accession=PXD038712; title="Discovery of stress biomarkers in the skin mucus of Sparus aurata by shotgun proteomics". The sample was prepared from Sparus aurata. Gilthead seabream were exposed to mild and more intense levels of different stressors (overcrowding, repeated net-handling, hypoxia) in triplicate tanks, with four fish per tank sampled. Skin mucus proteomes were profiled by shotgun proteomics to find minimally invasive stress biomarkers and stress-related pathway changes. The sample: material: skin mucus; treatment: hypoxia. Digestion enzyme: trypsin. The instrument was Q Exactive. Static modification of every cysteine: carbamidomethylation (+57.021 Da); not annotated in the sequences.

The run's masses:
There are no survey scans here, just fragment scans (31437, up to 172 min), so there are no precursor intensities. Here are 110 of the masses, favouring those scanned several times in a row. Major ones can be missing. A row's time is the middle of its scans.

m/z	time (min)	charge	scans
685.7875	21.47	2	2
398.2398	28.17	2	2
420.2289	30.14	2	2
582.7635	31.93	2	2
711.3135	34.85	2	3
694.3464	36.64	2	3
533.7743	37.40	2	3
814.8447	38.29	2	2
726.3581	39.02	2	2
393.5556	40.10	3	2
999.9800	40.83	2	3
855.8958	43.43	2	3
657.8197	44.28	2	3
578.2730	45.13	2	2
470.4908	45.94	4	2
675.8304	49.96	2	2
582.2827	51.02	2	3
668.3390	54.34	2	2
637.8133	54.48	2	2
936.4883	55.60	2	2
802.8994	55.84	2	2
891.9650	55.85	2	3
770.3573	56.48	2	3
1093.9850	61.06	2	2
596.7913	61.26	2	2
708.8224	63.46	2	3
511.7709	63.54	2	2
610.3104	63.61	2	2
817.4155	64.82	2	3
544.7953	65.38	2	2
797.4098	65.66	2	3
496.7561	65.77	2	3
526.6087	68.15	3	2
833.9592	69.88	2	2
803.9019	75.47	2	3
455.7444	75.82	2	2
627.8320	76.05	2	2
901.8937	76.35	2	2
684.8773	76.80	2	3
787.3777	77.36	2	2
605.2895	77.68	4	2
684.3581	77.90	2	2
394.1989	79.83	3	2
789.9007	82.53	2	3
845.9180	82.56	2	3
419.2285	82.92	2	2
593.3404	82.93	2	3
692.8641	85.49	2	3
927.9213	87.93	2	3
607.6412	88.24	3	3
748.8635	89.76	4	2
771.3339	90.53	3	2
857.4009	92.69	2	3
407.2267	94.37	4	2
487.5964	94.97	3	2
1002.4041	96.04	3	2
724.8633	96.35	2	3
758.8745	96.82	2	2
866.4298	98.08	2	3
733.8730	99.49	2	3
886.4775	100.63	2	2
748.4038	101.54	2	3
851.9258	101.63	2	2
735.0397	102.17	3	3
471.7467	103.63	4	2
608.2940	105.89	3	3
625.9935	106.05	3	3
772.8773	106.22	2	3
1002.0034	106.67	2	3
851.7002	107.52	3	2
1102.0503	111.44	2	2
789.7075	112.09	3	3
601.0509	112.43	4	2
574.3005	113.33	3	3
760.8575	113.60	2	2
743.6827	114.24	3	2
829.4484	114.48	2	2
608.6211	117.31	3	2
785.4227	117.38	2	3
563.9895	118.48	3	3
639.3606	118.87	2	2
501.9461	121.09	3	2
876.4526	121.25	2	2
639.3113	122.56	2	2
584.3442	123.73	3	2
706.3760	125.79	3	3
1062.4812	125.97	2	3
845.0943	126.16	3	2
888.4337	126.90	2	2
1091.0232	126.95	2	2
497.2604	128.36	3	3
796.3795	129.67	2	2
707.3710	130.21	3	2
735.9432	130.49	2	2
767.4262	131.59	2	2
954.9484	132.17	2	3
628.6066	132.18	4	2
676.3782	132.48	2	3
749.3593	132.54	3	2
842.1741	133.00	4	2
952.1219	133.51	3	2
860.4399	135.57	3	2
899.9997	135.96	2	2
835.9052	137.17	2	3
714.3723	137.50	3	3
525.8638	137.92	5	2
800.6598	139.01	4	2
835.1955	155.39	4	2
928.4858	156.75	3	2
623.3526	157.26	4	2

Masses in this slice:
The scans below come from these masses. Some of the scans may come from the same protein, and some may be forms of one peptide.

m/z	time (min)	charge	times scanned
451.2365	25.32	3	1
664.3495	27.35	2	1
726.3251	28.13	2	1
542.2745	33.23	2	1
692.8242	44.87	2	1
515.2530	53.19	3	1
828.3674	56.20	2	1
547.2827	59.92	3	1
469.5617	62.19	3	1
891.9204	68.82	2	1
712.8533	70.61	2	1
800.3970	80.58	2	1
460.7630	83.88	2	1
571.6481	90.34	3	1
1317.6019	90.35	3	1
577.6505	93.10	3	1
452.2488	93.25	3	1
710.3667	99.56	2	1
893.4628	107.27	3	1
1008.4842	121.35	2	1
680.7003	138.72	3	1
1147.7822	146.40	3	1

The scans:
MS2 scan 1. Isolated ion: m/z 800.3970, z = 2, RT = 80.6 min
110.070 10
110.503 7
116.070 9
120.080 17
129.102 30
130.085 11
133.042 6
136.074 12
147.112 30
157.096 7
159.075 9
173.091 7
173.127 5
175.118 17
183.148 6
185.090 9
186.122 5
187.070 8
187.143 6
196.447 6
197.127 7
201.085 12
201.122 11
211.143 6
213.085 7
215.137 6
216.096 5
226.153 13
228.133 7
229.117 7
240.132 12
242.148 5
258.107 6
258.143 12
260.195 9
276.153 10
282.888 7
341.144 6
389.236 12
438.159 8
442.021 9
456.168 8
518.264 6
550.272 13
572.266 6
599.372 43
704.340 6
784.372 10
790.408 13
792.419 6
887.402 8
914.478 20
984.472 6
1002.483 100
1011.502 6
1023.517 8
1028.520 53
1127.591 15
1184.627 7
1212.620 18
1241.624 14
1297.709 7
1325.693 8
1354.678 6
Fragment assignments: 173.091 -> a2 | 175.118 -> y1 | 201.085 -> b2 | 258.107 -> b3 | 341.144 -> b4-H2O | 456.168 -> b5-NH3 | 518.264 -> y4 | 572.266 -> b6 | 704.340 -> y5 | 784.372 -> y6-NH3 | 914.478 -> y7 | 1011.502 -> y8-NH3 | 1028.520 -> y8 | 1127.591 -> y9 | 1241.624 -> y10
Best hit: AEGTNVNLPWNQTR (near certain, 99%)
Source protein: Protein deacetylase HDAC6 (hdac6, A0A671XG12)

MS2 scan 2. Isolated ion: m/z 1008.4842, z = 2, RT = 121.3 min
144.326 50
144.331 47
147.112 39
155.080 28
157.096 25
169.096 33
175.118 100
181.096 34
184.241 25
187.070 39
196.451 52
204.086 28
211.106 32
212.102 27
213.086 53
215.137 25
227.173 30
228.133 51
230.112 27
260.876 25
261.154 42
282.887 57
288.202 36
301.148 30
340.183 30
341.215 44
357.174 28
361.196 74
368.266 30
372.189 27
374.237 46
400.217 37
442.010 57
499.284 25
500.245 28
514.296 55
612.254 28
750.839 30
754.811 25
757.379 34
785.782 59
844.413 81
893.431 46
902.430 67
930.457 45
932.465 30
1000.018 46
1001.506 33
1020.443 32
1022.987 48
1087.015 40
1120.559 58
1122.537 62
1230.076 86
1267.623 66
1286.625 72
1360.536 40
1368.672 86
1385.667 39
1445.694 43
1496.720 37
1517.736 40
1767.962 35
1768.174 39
Fragment assignments: 175.118 -> y1 | 187.070 -> b2 | 288.202 -> y2 | 340.183 -> internal PEI | 357.174 -> b4 | 400.217 -> y3-NH3 | 514.296 -> y4 | 757.379 -> y6 | 844.413 -> y7 | 1120.559 -> y9 | 1267.623 -> y10 | 1368.672 -> y11 | 1496.720 -> y12
Best hit: GEIGYQTFLYSNEPEIR (near certain, 99%)
Source protein: Coiled-coil domain-containing protein 22 (CCDC22, A0A671VUI1)
Another precursor seems to contribute: KGDVVECQIDQLGSIINK, charge 2, m/z 1008.53; its peaks: 147.112 -> y1 | 261.154 -> y2 | 301.148 -> b3 | 374.237 -> y3 | 499.284 -> b5 | 1385.667 -> b12

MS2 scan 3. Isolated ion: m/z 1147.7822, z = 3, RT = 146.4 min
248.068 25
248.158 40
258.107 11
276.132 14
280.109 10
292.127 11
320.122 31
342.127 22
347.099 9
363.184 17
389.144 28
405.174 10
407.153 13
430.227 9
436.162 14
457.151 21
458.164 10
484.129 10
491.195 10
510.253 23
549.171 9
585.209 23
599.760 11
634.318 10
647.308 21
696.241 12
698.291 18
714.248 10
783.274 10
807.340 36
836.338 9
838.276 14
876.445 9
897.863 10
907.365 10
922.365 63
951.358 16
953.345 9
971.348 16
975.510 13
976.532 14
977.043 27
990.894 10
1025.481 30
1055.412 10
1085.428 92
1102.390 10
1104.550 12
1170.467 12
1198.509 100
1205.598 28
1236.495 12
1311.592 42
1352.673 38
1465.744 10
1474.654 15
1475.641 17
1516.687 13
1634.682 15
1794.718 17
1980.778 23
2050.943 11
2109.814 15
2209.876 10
Fragment assignments: 248.068 -> internal SC | 248.158 -> y2 | 258.107 -> internal QE | 276.132 -> internal FQ | 292.127 -> a3 | 320.122 -> b3 | 347.099 -> internal GEC | 363.184 -> y3 | 389.144 -> b4-H2O | 405.174 -> internal FQE | 407.153 -> b4 | 436.162 -> internal CFQ | 484.129 -> internal CCY | 491.195 -> internal EMMV | 510.253 -> y4 | 549.171 -> b5-H2O | 599.760 -> y9++ | 647.308 -> y5 | 696.241 -> b6-H2O | 714.248 -> b6 | 807.340 -> y6 | 897.863 -> y13++ | 922.365 -> y7 | 953.345 -> b8-H2O | 971.348 -> b8 | 990.894 -> y15++ | 1055.412 -> y16++ | 1085.428 -> y8 | 1102.390 -> b9 | 1170.467 -> y18++ | 1198.509 -> y9 | 1311.592 -> y10 | 1474.654 -> y11 | 1634.682 -> y12 | 1794.718 -> y13 | 1980.778 -> y15 | 2109.814 -> y16
Best hit: DGFSCFQEMMVEGECCYILYDCHFDTK (near certain, 99%)
Source protein: Cofilin-1-like (LOC115596464, A0A671YQQ7)

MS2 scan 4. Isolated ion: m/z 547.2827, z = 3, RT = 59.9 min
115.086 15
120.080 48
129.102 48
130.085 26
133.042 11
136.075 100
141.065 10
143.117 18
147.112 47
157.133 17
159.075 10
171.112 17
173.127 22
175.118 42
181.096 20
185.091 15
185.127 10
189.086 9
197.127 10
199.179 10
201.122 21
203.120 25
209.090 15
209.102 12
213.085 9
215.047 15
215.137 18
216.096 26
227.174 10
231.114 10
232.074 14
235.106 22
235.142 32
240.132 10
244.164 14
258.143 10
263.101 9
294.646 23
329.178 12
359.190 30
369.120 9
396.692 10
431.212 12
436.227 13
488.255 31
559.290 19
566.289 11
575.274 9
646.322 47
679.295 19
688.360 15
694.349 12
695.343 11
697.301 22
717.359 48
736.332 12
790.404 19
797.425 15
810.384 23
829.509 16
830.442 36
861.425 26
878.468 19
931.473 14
Fragment assignments: 133.042 -> imm. C(cam) | 175.118 -> y1 | 209.102 -> b2 | 216.096 -> internal SAG | 396.692 -> b7-H2O++ | 436.227 -> b4 | 488.255 -> y4 | 559.290 -> y5 | 646.322 -> y6 | 679.295 -> b6-H2O | 697.301 -> b6 | 717.359 -> y7 | 810.384 -> b7 | 830.442 -> y8
Best hit: HALNCTILASAGQQR (near certain, 99%)
Source protein: COP9 signalosome complex subunit 4 (COPS4, A0A671WM11)

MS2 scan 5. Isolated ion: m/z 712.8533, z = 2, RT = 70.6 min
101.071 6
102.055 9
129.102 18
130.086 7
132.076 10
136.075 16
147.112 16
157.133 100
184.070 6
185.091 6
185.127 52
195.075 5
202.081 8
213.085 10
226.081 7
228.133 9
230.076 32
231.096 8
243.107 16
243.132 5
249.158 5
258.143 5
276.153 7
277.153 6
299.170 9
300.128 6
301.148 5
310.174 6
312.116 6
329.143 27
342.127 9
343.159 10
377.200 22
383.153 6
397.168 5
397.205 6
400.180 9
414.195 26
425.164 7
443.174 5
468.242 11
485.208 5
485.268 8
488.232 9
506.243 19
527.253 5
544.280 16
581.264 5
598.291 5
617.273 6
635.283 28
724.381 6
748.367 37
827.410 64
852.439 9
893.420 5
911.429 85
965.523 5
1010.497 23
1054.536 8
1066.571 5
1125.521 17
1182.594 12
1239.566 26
Fragment assignments: 101.071 -> imm. Q | 226.081 -> b2-NH3 | 243.107 -> b2 | 300.128 -> b3 | 485.208 -> b5 | 527.253 -> y5-NH3 | 544.280 -> y5 | 581.264 -> b6-NH3 | 598.291 -> b6 | 827.410 -> y7 | 1054.536 -> y9 | 1182.594 -> y11
Best hit: NQGANIPWPASNR (very likely, 90%)
Source protein: Cytoplasmic FMR1-interacting protein (CYFIP1, A0A671VRQ2)
Another precursor seems to contribute: ALNDVYLEETEK, charge 2, m/z 712.35; its peaks: 147.112 -> y1 | 185.127 -> b2 | 276.153 -> y2 | 299.170 -> b3 | 377.200 -> y3 | 414.195 -> b4 | 506.243 -> y4 | 635.283 -> y5 | 748.367 -> y6 | 911.429 -> y7 | 1010.497 -> y8 | 1125.521 -> y9 | 1239.566 -> y10

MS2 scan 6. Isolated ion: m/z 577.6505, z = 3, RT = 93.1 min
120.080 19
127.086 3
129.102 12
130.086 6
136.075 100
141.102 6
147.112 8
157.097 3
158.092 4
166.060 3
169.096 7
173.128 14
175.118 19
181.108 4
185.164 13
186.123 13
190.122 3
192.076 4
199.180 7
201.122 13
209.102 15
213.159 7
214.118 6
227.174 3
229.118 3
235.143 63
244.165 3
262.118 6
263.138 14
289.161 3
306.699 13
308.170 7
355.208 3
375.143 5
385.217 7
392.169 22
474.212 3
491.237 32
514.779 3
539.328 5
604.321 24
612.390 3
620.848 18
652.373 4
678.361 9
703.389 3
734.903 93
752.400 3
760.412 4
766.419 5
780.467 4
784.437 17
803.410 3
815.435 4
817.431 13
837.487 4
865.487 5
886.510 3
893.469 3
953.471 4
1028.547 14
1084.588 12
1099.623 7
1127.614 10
Fragment assignments: 129.102 -> internal VG-CO | 136.075 -> imm. Y | 141.102 -> internal PA-CO | 157.097 -> internal VG | 158.092 -> y1-NH3 | 169.096 -> internal PA | 175.118 -> y1 | 185.164 -> internal VL-CO | 201.122 -> internal LD-CO | 213.159 -> internal VL | 214.118 -> internal VGG | 229.118 -> internal LD | 235.143 -> a2 | 263.138 -> b2 | 375.143 -> y3-NH3 | 385.217 -> internal LDR | 392.169 -> y3 | 474.212 -> y4-NH3 | 491.237 -> y4 | 514.779 -> b10++ | 604.321 -> y5 | 620.848 -> b12++ | 678.361 -> y13++ | 703.389 -> y6 | 734.903 -> y14++ | 760.412 -> y7 | 784.437 -> y15++ | 815.435 -> b7 | 817.431 -> y8 | 1028.547 -> b10 | 1084.588 -> y11 | 1099.623 -> a11 | 1127.614 -> b11
Best hit: YVLDRPAVGGVIVGCR (near certain, 99%)
Source protein: Aldo-keto reductase family 1 member B7-like (LOC115585596, A0A671VUF3)

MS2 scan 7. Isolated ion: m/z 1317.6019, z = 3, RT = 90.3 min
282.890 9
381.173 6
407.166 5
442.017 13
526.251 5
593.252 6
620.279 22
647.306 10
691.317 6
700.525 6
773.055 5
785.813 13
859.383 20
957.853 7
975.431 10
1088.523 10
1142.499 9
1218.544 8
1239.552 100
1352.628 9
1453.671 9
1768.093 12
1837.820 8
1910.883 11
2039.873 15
Fragment assignments: 381.173 -> internal PGPE | 593.252 -> internal PGPEPD | 620.279 -> y12++ | 647.306 -> y6 | 859.383 -> y8 | 975.431 -> b9 | 1088.523 -> b10 | 1142.499 -> y11 | 1239.552 -> y12 | 1352.628 -> y13 | 1453.671 -> y14 | 1910.883 -> y19 | 2039.873 -> b19
Best hit: ATSREDLSDLEQCSSSATTPSTATTLPGPEPDAQSEGR at M+1 (very likely, 90%)
Source protein: Golgi-specific brefeldin A-resistance guanine nucleotide exchange factor 1 (GBF1, A0A671UFB0)

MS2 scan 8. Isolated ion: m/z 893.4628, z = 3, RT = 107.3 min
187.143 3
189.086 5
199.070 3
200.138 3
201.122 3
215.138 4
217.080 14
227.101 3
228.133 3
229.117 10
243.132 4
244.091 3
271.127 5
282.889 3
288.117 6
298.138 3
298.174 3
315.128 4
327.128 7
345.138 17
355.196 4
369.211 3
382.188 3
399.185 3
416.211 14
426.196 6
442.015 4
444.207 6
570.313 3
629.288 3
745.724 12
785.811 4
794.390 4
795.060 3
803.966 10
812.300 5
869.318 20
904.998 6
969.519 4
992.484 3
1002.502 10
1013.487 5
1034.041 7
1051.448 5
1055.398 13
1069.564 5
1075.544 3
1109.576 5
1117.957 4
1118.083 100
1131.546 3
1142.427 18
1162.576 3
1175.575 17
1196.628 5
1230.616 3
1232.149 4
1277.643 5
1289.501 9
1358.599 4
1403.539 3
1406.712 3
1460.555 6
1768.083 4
Fragment assignments: 189.086 -> a2 | 199.070 -> b2-H2O | 201.122 -> internal EV-CO | 217.080 -> b2 | 228.133 -> internal AGV | 229.117 -> internal EV | 244.091 -> internal DQ | 288.117 -> b3 | 298.138 -> internal PAE | 315.128 -> internal GQE | 327.128 -> b4-H2O | 345.138 -> b4 | 416.211 -> a5 | 426.196 -> b5-H2O | 444.207 -> b5 | 570.313 -> y11++ | 803.966 -> y15++ | 904.998 -> y17++ | 969.519 -> y18++ | 1034.041 -> y19++ | 1069.564 -> y20++ | 1109.576 -> y21-NH3++ | 1118.083 -> y21++
Best hit: SEAGVPAEESDQLLIRPLGAGQEVGR (very likely, 90%)
Source protein: Cleavage and polyadenylation specificity factor subunit 3 (CPSF3, A0A671UCW0)

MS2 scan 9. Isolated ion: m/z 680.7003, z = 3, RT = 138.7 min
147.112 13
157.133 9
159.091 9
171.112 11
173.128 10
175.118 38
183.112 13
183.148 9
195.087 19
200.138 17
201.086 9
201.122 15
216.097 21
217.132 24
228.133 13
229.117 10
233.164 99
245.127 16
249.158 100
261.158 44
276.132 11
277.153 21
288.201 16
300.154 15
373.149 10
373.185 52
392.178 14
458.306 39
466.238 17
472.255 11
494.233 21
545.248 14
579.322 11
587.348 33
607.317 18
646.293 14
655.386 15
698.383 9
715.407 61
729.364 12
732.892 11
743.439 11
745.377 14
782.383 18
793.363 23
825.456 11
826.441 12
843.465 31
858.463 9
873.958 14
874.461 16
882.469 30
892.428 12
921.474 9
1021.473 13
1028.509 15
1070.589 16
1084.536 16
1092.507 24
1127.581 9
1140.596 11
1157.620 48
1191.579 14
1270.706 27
Fragment assignments: 171.112 -> internal LG | 173.128 -> internal LS-CO | 175.118 -> y1 | 183.112 -> internal LS-H2O | 195.087 -> internal GH | 200.138 -> internal NL-CO | 201.122 -> internal LS | 228.133 -> internal NL | 229.117 -> internal LD | 249.158 -> a2 | 277.153 -> b2 | 288.201 -> y2 | 300.154 -> internal LDA | 392.178 -> b3 | 458.306 -> y4 | 587.348 -> y5 | 698.383 -> y6-NH3 | 715.407 -> y6 | 732.892 -> y13++ | 825.456 -> y7-H2O | 826.441 -> y7-NH3 | 843.465 -> y7 | 873.958 -> y16-NH3++ | 874.461 -> y16-NH3++ isotope | 882.469 -> y16++ | 1070.589 -> y9 | 1084.536 -> b10 | 1140.596 -> y10-NH3 | 1157.620 -> y10 | 1270.706 -> y11
Best hit: YLDALGHLSNLQQEGLIR (near certain, 99%)
Source protein: Aldo-keto reductase family 1 member B7-like (LOC115585596, A0A671VUF3)
Another precursor seems to contribute: FLSQPFQVAEVFTGHM(ox)GK, charge 3, m/z 680.34; its peaks: 147.112 -> y1 | 261.158 -> b2 | 545.248 -> y5 | 646.293 -> y6 | 793.363 -> y7 | 892.428 -> y8 | 1021.473 -> y9 | 1092.507 -> y10 | 1191.579 -> y11

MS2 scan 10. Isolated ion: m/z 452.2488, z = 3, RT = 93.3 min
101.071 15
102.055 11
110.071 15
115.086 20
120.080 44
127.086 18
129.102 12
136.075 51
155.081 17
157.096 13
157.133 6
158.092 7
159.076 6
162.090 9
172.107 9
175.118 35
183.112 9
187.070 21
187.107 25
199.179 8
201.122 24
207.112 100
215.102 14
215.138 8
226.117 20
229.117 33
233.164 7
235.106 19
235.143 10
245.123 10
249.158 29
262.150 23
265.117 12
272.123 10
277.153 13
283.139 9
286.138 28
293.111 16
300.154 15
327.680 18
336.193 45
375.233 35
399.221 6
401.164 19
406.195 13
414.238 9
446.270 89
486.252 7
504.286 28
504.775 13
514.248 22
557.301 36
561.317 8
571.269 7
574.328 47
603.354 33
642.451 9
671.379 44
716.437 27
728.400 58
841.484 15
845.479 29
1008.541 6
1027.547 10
Fragment assignments: 101.071 -> imm. Q | 102.055 -> imm. E | 158.092 -> y1-NH3 | 175.118 -> y1 | 201.122 -> a2 | 229.117 -> b2 | 245.123 -> y2-NH3 | 262.150 -> y2 | 272.123 -> internal DVG | 283.139 -> internal GPQ | 286.138 -> internal VGE | 300.154 -> internal GEI | 327.680 -> y6-NH3++ | 336.193 -> y6++ | 375.233 -> y3 | 399.221 -> internal VGEI | 401.164 -> internal DVGE | 446.270 -> y4 | 486.252 -> a5 | 514.248 -> b5 | 557.301 -> y5-NH3 | 574.328 -> y5 | 671.379 -> y6 | 728.400 -> y7 | 841.484 -> y8 | 1027.547 -> y10
Best hit: IDVGEIGPQALSR (near certain, 99%)
Source protein: Ba1 globin, like (HBE1, A0A671UR14)
Another precursor seems to contribute: SFLYEIVSNKR, charge 3, m/z 452.58; its peaks: 235.106 -> b2 | 504.286 -> y4 | 603.354 -> y5 | 716.437 -> y6 | 845.479 -> y7 | 1008.541 -> y8

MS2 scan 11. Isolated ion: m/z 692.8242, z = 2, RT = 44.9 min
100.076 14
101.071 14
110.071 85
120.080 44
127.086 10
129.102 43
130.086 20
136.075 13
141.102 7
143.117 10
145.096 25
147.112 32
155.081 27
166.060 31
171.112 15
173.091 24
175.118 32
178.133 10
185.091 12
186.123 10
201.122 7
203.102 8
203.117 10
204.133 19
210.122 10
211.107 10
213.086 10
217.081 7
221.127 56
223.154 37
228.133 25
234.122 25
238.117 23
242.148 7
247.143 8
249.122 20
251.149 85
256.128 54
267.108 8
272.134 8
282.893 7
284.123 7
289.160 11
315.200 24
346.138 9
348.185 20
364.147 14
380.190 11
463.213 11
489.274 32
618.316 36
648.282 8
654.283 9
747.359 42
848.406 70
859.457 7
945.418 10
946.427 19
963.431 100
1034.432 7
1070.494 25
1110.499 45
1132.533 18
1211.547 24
Fragment assignments: 120.080 -> imm. F | 145.096 -> a2 | 155.081 -> b2-H2O | 173.091 -> b2 | 175.118 -> y1 | 185.091 -> internal TT-H2O | 201.122 -> internal SI | 203.102 -> internal TT | 217.081 -> internal DT | 221.127 -> internal TF-CO | 228.133 -> internal IN | 249.122 -> internal TF | 256.128 -> b3-H2O | 272.134 -> y2-NH3 | 289.160 -> y2 | 346.138 -> internal TFD-H2O | 364.147 -> internal TFD | 489.274 -> y4 | 618.316 -> y5 | 648.282 -> y11-NH3++ | 747.359 -> y6 | 848.406 -> y7 | 945.418 -> y8-H2O | 946.427 -> y8-H2O isotope | 963.431 -> y8 | 1110.499 -> y9 | 1211.547 -> y10
Best hit: ATTFDTEESINR at M+1 (near certain, 99%)
Source protein: Leucine zipper protein 1 (LUZP1, A0A671VAZ9)

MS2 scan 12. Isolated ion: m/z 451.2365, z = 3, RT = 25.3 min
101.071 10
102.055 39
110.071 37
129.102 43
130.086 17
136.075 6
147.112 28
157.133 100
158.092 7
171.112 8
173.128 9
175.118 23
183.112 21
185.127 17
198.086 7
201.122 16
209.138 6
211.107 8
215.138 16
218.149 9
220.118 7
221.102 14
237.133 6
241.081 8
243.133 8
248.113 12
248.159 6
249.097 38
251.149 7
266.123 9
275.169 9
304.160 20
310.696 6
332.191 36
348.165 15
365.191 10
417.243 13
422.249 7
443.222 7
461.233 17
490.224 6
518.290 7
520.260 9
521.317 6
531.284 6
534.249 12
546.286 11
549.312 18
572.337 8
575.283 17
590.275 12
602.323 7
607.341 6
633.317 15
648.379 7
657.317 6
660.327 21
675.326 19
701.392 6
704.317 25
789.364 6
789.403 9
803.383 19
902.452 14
Fragment assignments: 101.071 -> imm. Q | 102.055 -> imm. E | 110.071 -> imm. H | 129.102 -> y1-H2O | 130.086 -> y1-NH3 | 147.112 -> y1 | 157.133 -> a2 | 185.127 -> b2 | 201.122 -> y2-NH3 | 209.138 -> internal HV-CO | 218.149 -> y2 | 237.133 -> internal HV | 266.123 -> internal QH | 275.169 -> y3 | 332.191 -> y4 | 365.191 -> internal QHV | 443.222 -> y5-H2O | 461.233 -> y5 | 520.260 -> y10++ | 521.317 -> a5 | 549.312 -> b5 | 575.283 -> y11-H2O++ | 590.275 -> y6 | 648.379 -> b6 | 704.317 -> y7 | 803.383 -> y8 | 902.452 -> y9
Best hit: AIQHVVNEEGGAK (near certain, 99%)
Source protein: GDP-L-fucose synthase (GFUS, A0A671VU79)

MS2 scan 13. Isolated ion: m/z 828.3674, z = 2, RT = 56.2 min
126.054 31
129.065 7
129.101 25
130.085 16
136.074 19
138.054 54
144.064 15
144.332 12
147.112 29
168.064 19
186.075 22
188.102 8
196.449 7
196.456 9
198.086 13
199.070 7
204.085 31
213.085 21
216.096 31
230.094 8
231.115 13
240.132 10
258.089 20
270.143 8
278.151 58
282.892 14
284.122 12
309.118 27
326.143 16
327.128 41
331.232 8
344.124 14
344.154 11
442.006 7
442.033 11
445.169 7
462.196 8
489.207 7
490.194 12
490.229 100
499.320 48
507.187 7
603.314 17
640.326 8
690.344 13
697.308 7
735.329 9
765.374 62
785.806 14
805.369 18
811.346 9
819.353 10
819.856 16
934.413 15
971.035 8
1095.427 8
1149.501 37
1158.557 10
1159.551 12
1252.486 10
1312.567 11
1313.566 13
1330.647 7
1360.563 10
Fragment assignments: 129.101 -> y1-H2O | 130.085 -> y1-NH3 | 136.074 -> imm. Y | 147.112 -> y1 | 188.102 -> a2 | 198.086 -> b2-H2O | 199.070 -> b2-NH3 | 213.085 -> internal PD | 216.096 -> b2 | 278.151 -> y2 | 326.143 -> b3-H2O | 327.128 -> b3-NH3 | 344.124 -> internal PDM | 344.154 -> b3 | 489.207 -> b4-H2O | 490.194 -> b4-NH3 | 490.229 -> y4 | 603.314 -> y5 | 690.344 -> y6 | 805.369 -> y7 | 819.353 -> p-H2O++ | 819.856 -> p-H2O++ isotope | 934.413 -> y8 | 1149.501 -> y10 | 1312.567 -> y11 | 1313.566 -> y11 isotope | 1360.563 -> b12-H2O
Best hit: QSQYSQEDSLPDMK (near certain, 99%)
Source protein: Leucine zipper protein 1 (LUZP1, A0A671VAZ9)

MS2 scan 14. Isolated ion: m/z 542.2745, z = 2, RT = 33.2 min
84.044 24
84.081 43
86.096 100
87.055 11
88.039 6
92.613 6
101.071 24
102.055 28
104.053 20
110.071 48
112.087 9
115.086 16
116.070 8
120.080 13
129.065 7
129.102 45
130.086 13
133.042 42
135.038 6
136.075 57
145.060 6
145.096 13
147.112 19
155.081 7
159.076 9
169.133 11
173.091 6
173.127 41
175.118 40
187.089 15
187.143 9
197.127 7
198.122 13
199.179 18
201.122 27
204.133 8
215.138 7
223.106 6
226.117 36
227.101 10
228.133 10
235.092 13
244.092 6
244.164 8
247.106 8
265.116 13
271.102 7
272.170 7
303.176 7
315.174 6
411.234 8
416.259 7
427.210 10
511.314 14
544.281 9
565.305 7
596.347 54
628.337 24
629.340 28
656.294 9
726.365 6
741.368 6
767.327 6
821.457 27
Fragment assignments: 84.044 -> imm. Q-NH3 | 86.096 -> imm. L/I | 88.039 -> imm. D | 101.071 -> imm. Q | 110.071 -> imm. H | 173.127 -> a2 | 201.122 -> b2 | 271.102 -> y2 | 656.294 -> y7 | 767.327 -> y8-NH3
Best hit: TVVQISGAGHD (very likely, 90%)
Source protein: NAD(P)H oxidoreductase RTN4IP1, mitochondrial (RTN4IP1, A0A671VTY9)

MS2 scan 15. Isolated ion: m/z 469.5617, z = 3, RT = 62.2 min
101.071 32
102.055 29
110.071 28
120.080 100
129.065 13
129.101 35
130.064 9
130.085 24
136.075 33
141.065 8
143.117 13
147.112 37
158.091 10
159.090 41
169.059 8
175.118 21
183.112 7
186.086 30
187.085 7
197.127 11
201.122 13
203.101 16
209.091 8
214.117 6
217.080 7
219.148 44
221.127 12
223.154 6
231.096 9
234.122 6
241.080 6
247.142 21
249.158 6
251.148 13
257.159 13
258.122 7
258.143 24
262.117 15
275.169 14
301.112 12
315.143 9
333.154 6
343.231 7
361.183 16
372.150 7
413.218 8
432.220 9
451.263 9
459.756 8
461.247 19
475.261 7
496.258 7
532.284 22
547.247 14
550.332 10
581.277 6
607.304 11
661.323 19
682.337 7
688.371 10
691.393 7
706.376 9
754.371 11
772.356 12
Fragment assignments: 101.071 -> imm. Q | 102.055 -> imm. E | 120.080 -> imm. F | 129.101 -> y1-H2O | 130.085 -> y1-NH3 | 147.112 -> y1 | 158.091 -> internal NA-CO | 159.090 -> imm. W | 186.086 -> internal NA | 219.148 -> a2 | 234.122 -> internal FN-CO | 247.142 -> b2 | 257.159 -> y2-H2O | 258.122 -> internal AW | 258.143 -> y2-NH3 | 262.117 -> internal FN | 275.169 -> y2 | 301.112 -> internal NAD | 315.143 -> internal WQ | 333.154 -> internal FNA | 361.183 -> b3 | 372.150 -> internal NADA | 432.220 -> b4 | 461.247 -> y3 | 532.284 -> y4 | 547.247 -> b5 | 661.323 -> y5 | 772.356 -> y6-NH3
Best hit: VFNADAQEAWQK (near certain, 99%)
Source protein: Ba1 globin, like (HBE1, A0A671UR14)

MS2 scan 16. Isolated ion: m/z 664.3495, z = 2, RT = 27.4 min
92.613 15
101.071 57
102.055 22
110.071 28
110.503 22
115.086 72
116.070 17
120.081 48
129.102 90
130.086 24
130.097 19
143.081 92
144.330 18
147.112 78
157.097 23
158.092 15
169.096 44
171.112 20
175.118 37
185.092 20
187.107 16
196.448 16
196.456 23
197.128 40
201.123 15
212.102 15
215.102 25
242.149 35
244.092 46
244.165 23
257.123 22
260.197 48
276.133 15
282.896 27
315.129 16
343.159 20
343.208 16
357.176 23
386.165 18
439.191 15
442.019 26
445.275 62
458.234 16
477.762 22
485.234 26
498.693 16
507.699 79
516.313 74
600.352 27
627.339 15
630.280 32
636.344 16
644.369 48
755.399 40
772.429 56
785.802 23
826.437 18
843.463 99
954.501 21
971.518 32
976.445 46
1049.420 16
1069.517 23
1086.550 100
Fragment assignments: 101.071 -> imm. Q | 115.086 -> a2 | 129.102 -> y1-H2O | 130.086 -> y1-NH3 | 143.081 -> b2 | 147.112 -> y1 | 171.112 -> internal AV | 187.107 -> internal VD-CO | 215.102 -> internal VD | 242.149 -> b3 | 244.092 -> internal DQ | 257.123 -> internal QQ | 260.197 -> y2 | 315.129 -> internal DQA | 343.159 -> internal VDQ | 357.176 -> b4 | 445.275 -> y4 | 485.234 -> b5 | 516.313 -> y5 | 627.339 -> y6-NH3 | 644.369 -> y6 | 755.399 -> y7-NH3 | 772.429 -> y7 | 826.437 -> y8-NH3 | 843.463 -> y8 | 954.501 -> y9-NH3 | 971.518 -> y9 | 1069.517 -> y10-NH3 | 1086.550 -> y10
Best hit: AAVDQAQQAGQLK (near certain, 99%)
Source protein: Transmembrane protein 102 (TMEM102, A0A671UQQ9)

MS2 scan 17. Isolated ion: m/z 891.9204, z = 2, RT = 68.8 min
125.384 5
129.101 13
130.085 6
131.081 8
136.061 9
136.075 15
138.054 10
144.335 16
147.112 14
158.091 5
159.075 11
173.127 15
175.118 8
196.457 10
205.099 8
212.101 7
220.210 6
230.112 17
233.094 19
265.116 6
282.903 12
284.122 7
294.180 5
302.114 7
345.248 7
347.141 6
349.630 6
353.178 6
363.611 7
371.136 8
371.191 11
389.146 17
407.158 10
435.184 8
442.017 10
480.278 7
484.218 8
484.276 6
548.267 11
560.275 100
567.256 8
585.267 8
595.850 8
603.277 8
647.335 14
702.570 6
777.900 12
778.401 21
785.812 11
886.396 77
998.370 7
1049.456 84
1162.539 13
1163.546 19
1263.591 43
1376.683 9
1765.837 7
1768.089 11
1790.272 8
Fragment assignments: 136.075 -> imm. Y | 158.091 -> y1-NH3 | 175.118 -> y1 | 205.099 -> a2 | 212.101 -> internal PN | 233.094 -> b2 | 302.114 -> b3-H2O | 389.146 -> b4-H2O | 407.158 -> b4 | 435.184 -> y8-NH3++ | 560.275 -> y5 | 603.277 -> b6-H2O | 886.396 -> y8 | 1049.456 -> y9 | 1162.539 -> y10 | 1263.591 -> y11 | 1376.683 -> y12
Best hit: MTSSITIYPNDPNSSR (near certain, 99%)
Source protein: Leucine zipper protein 1 (LUZP1, A0A671VAZ9)

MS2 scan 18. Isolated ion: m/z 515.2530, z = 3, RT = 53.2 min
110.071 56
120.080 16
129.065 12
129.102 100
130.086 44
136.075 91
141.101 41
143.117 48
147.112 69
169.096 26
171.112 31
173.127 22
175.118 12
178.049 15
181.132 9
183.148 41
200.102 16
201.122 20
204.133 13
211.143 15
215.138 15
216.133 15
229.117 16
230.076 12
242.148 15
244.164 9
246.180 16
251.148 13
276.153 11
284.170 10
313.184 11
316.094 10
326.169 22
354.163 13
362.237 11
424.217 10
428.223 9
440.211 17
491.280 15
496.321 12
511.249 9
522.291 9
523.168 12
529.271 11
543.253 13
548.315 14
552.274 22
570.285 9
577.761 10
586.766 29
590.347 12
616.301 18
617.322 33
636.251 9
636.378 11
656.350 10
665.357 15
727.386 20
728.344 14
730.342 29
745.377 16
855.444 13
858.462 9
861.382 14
Fragment assignments: 110.071 -> imm. H | 129.102 -> y1-H2O | 130.086 -> y1-NH3 | 147.112 -> y1 | 284.170 -> y2 | 313.184 -> internal LAQ | 354.163 -> b3-NH3 | 424.217 -> b4-H2O | 428.223 -> y4 | 529.271 -> y5 | 543.253 -> y10-NH3++ | 552.274 -> b5-H2O | 570.285 -> b5 | 616.301 -> y6 | 665.357 -> b6-H2O | 730.342 -> y7 | 861.382 -> y8
Best hit: QELAQLMNSTGSHK (very likely, 90%)
Source protein: COP9 signalosome complex subunit 4 (COPS4, A0A671WM11)

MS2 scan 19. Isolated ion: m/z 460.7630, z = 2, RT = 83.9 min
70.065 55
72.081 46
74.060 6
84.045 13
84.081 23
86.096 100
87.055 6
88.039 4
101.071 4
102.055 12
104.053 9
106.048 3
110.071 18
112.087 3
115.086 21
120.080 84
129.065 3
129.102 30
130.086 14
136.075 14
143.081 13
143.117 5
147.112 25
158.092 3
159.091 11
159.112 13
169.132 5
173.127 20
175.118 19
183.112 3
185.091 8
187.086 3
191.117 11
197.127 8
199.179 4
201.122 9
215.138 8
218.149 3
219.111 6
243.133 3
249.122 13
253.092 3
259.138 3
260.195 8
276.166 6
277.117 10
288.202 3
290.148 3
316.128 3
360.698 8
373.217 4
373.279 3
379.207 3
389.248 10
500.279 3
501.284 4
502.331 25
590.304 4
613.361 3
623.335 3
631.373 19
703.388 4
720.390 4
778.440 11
Fragment assignments: 74.060 -> imm. T | 84.045 -> imm. E-H2O | 86.096 -> imm. L/I | 102.055 -> imm. E | 112.087 -> imm. R-NH3 | 115.086 -> a2 | 120.080 -> imm. F | 143.081 -> b2 | 158.092 -> y1-NH3 | 175.118 -> y1 | 259.138 -> y2-NH3 | 276.166 -> y2 | 290.148 -> b3 | 389.248 -> y3 | 502.331 -> y4 | 613.361 -> y5-H2O | 631.373 -> y5 | 778.440 -> y6
Best hit: AAFELLTR (near certain, 99%)
Source protein: Si:dkey-34d22.2 (rab42b, A0A671WKE2)

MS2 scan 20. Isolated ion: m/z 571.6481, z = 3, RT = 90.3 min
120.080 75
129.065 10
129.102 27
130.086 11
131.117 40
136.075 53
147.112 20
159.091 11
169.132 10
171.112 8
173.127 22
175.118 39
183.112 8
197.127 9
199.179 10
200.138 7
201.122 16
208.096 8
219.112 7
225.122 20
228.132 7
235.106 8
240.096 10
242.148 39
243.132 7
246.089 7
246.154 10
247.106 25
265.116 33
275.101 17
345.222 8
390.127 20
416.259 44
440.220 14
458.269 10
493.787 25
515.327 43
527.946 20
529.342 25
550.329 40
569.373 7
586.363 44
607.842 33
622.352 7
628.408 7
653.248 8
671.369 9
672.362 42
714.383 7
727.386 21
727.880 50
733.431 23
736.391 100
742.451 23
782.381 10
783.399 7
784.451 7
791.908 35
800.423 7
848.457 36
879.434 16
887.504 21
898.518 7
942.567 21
Fragment assignments: 175.118 -> y1 | 225.122 -> b2-NH3 | 242.148 -> b2 | 458.269 -> y8++ | 493.787 -> y9++ | 550.329 -> y10++ | 607.842 -> y11++ | 672.362 -> y12++ | 714.383 -> y6-NH3 | 727.386 -> y13-H2O++ | 727.880 -> y13-NH3++ | 736.391 -> y13++ | 791.908 -> y14-NH3++ | 800.423 -> y14++
Best hit: LQQEDLAAIEAVTRR (near certain, 99%)
Source protein: Aldo-keto reductase family 1 member B7-like (LOC115585596, A0A671VUF3)
Another precursor seems to contribute: EYDFAVAVAR, charge 2, m/z 570.79; its peaks: 246.154 -> y2 | 345.222 -> y3 | 416.259 -> y4 | 515.327 -> y5 | 586.363 -> y6 | 733.431 -> y7 | 848.457 -> y8

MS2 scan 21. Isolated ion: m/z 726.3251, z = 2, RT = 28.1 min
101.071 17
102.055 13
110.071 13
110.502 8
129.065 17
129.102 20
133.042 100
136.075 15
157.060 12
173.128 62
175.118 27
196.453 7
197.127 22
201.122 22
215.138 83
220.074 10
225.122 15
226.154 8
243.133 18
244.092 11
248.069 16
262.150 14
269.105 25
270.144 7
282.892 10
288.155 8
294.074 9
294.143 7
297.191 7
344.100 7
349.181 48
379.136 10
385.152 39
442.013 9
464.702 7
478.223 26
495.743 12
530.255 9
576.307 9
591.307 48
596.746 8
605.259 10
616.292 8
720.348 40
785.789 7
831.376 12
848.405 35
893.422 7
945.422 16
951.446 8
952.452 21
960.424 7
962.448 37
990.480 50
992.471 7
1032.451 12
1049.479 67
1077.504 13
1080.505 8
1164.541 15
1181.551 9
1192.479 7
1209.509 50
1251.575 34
Fragment assignments: 101.071 -> imm. Q | 102.055 -> a1 | 133.042 -> imm. C(cam) | 175.118 -> y1 | 215.138 -> a2 | 220.074 -> internal CS-CO | 225.122 -> b2-H2O | 243.133 -> b2 | 248.069 -> internal CS | 262.150 -> y2 | 349.181 -> y3 | 385.152 -> b3-H2O | 478.223 -> y4 | 591.307 -> y5 | 596.746 -> y10-NH3++ | 605.259 -> y10++ | 720.348 -> y6 | 831.376 -> y7-NH3 | 848.405 -> y7 | 945.422 -> y8-NH3 | 962.448 -> y8 | 1032.451 -> y9-NH3 | 1049.479 -> y9 | 1192.479 -> y10-NH3 | 1209.509 -> y10
Best hit: EICSNQELESSR (near certain, 99%)
Source protein: Coiled-coil domain-containing protein 22 (CCDC22, A0A671VUI1)

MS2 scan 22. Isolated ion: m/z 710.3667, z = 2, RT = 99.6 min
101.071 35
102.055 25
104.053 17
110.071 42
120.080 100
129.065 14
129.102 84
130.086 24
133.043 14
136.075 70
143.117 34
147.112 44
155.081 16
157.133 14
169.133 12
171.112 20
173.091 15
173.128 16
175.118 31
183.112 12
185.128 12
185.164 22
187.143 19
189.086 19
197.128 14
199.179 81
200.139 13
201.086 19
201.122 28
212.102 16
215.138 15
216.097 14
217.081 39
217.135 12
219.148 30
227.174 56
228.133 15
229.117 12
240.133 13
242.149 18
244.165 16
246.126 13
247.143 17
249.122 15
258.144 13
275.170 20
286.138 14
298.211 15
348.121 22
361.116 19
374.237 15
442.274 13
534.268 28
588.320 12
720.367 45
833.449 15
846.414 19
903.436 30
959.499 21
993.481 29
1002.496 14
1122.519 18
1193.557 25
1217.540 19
Fragment assignments: 102.055 -> imm. E | 129.102 -> y1-H2O | 130.086 -> y1-NH3 | 133.043 -> imm. C(cam) | 147.112 -> y1 | 199.179 -> a2 | 200.139 -> y2-H2O | 201.122 -> y2-NH3 | 227.174 -> b2 | 228.133 -> internal VGA | 258.144 -> y3-NH3 | 275.170 -> y3 | 298.211 -> b3 | 361.116 -> internal AEC | 374.237 -> y4 | 534.268 -> y5 | 720.367 -> y7 | 833.449 -> y8 | 993.481 -> y9 | 1122.519 -> y10 | 1193.557 -> y11
Best hit: LLAECISVCVGAK (very likely, 90%)
Source protein: Ba1 globin, like (HBE1, A0A671UR14)

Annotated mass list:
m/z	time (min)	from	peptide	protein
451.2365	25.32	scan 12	AIQHVVNEEGGAK	GFUS
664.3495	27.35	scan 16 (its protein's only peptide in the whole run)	AAVDQAQQAGQLK	TMEM102 (rests on one peptide)
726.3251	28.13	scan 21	EICSNQELESSR	CCDC22
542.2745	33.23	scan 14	TVVQISGAGHD	RTN4IP1
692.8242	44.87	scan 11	ATTFDTEESINR at M+1	LUZP1
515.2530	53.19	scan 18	QELAQLMNSTGSHK	COPS4
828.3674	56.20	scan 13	QSQYSQEDSLPDMK	LUZP1
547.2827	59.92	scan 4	HALNCTILASAGQQR	COPS4
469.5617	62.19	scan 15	VFNADAQEAWQK	HBE1
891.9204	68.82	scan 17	MTSSITIYPNDPNSSR	LUZP1
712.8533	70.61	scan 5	NQGANIPWPASNR	CYFIP1
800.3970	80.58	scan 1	AEGTNVNLPWNQTR	hdac6
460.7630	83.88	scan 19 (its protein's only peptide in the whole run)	AAFELLTR	rab42b (rests on one peptide)
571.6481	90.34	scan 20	LQQEDLAAIEAVTRR	Aldo-keto reductase family 1 member B7-like (A0A671VUF3)
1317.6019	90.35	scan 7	ATSREDLSDLEQCSSSATTPSTATTLPGPEPDAQSEGR at M+1	GBF1
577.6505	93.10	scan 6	YVLDRPAVGGVIVGCR	Aldo-keto reductase family 1 member B7-like (A0A671VUF3)
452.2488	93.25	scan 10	IDVGEIGPQALSR	HBE1
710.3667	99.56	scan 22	LLAECISVCVGAK	HBE1
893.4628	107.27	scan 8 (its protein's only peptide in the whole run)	SEAGVPAEESDQLLIRPLGAGQEVGR	CPSF3 (rests on one peptide)
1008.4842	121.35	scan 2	GEIGYQTFLYSNEPEIR	CCDC22
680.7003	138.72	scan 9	YLDALGHLSNLQQEGLIR	Aldo-keto reductase family 1 member B7-like (A0A671VUF3)
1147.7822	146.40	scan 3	DGFSCFQEMMVEGECCYILYDCHFDTK	Cofilin-1-like (A0A671YQQ7)

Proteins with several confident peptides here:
- Scans 2 and 21: 2 peptides of Coiled-coil domain-containing protein 22 (CCDC22, A0A671VUI1). These scans cover residues 82-98 and 448-459 of its 638 residues.
- Scans 4 and 18: 2 peptides of COP9 signalosome complex subunit 4 (COPS4, A0A671WM11). These scans cover residues 7-20 and 228-242 of its 406 residues.
- Scans 6, 9 and 20: 3 peptides of Aldo-keto reductase family 1 member B7-like (LOC115585596, A0A671VUF3). These scans cover residues 133-150, 274-289 and 312-326 of its 343 residues.
- Scans 10, 15 and 22: 3 peptides of Ba1 globin, like (HBE1, A0A671UR14). These scans cover residues 43-55, 130-142 and 147-158 of its 172 residues.
- Scans 11, 13 and 17: 3 peptides of Leucine zipper protein 1 (LUZP1, A0A671VAZ9). These scans cover residues 767-782, 914-927 and 976-987 of its 1145 residues.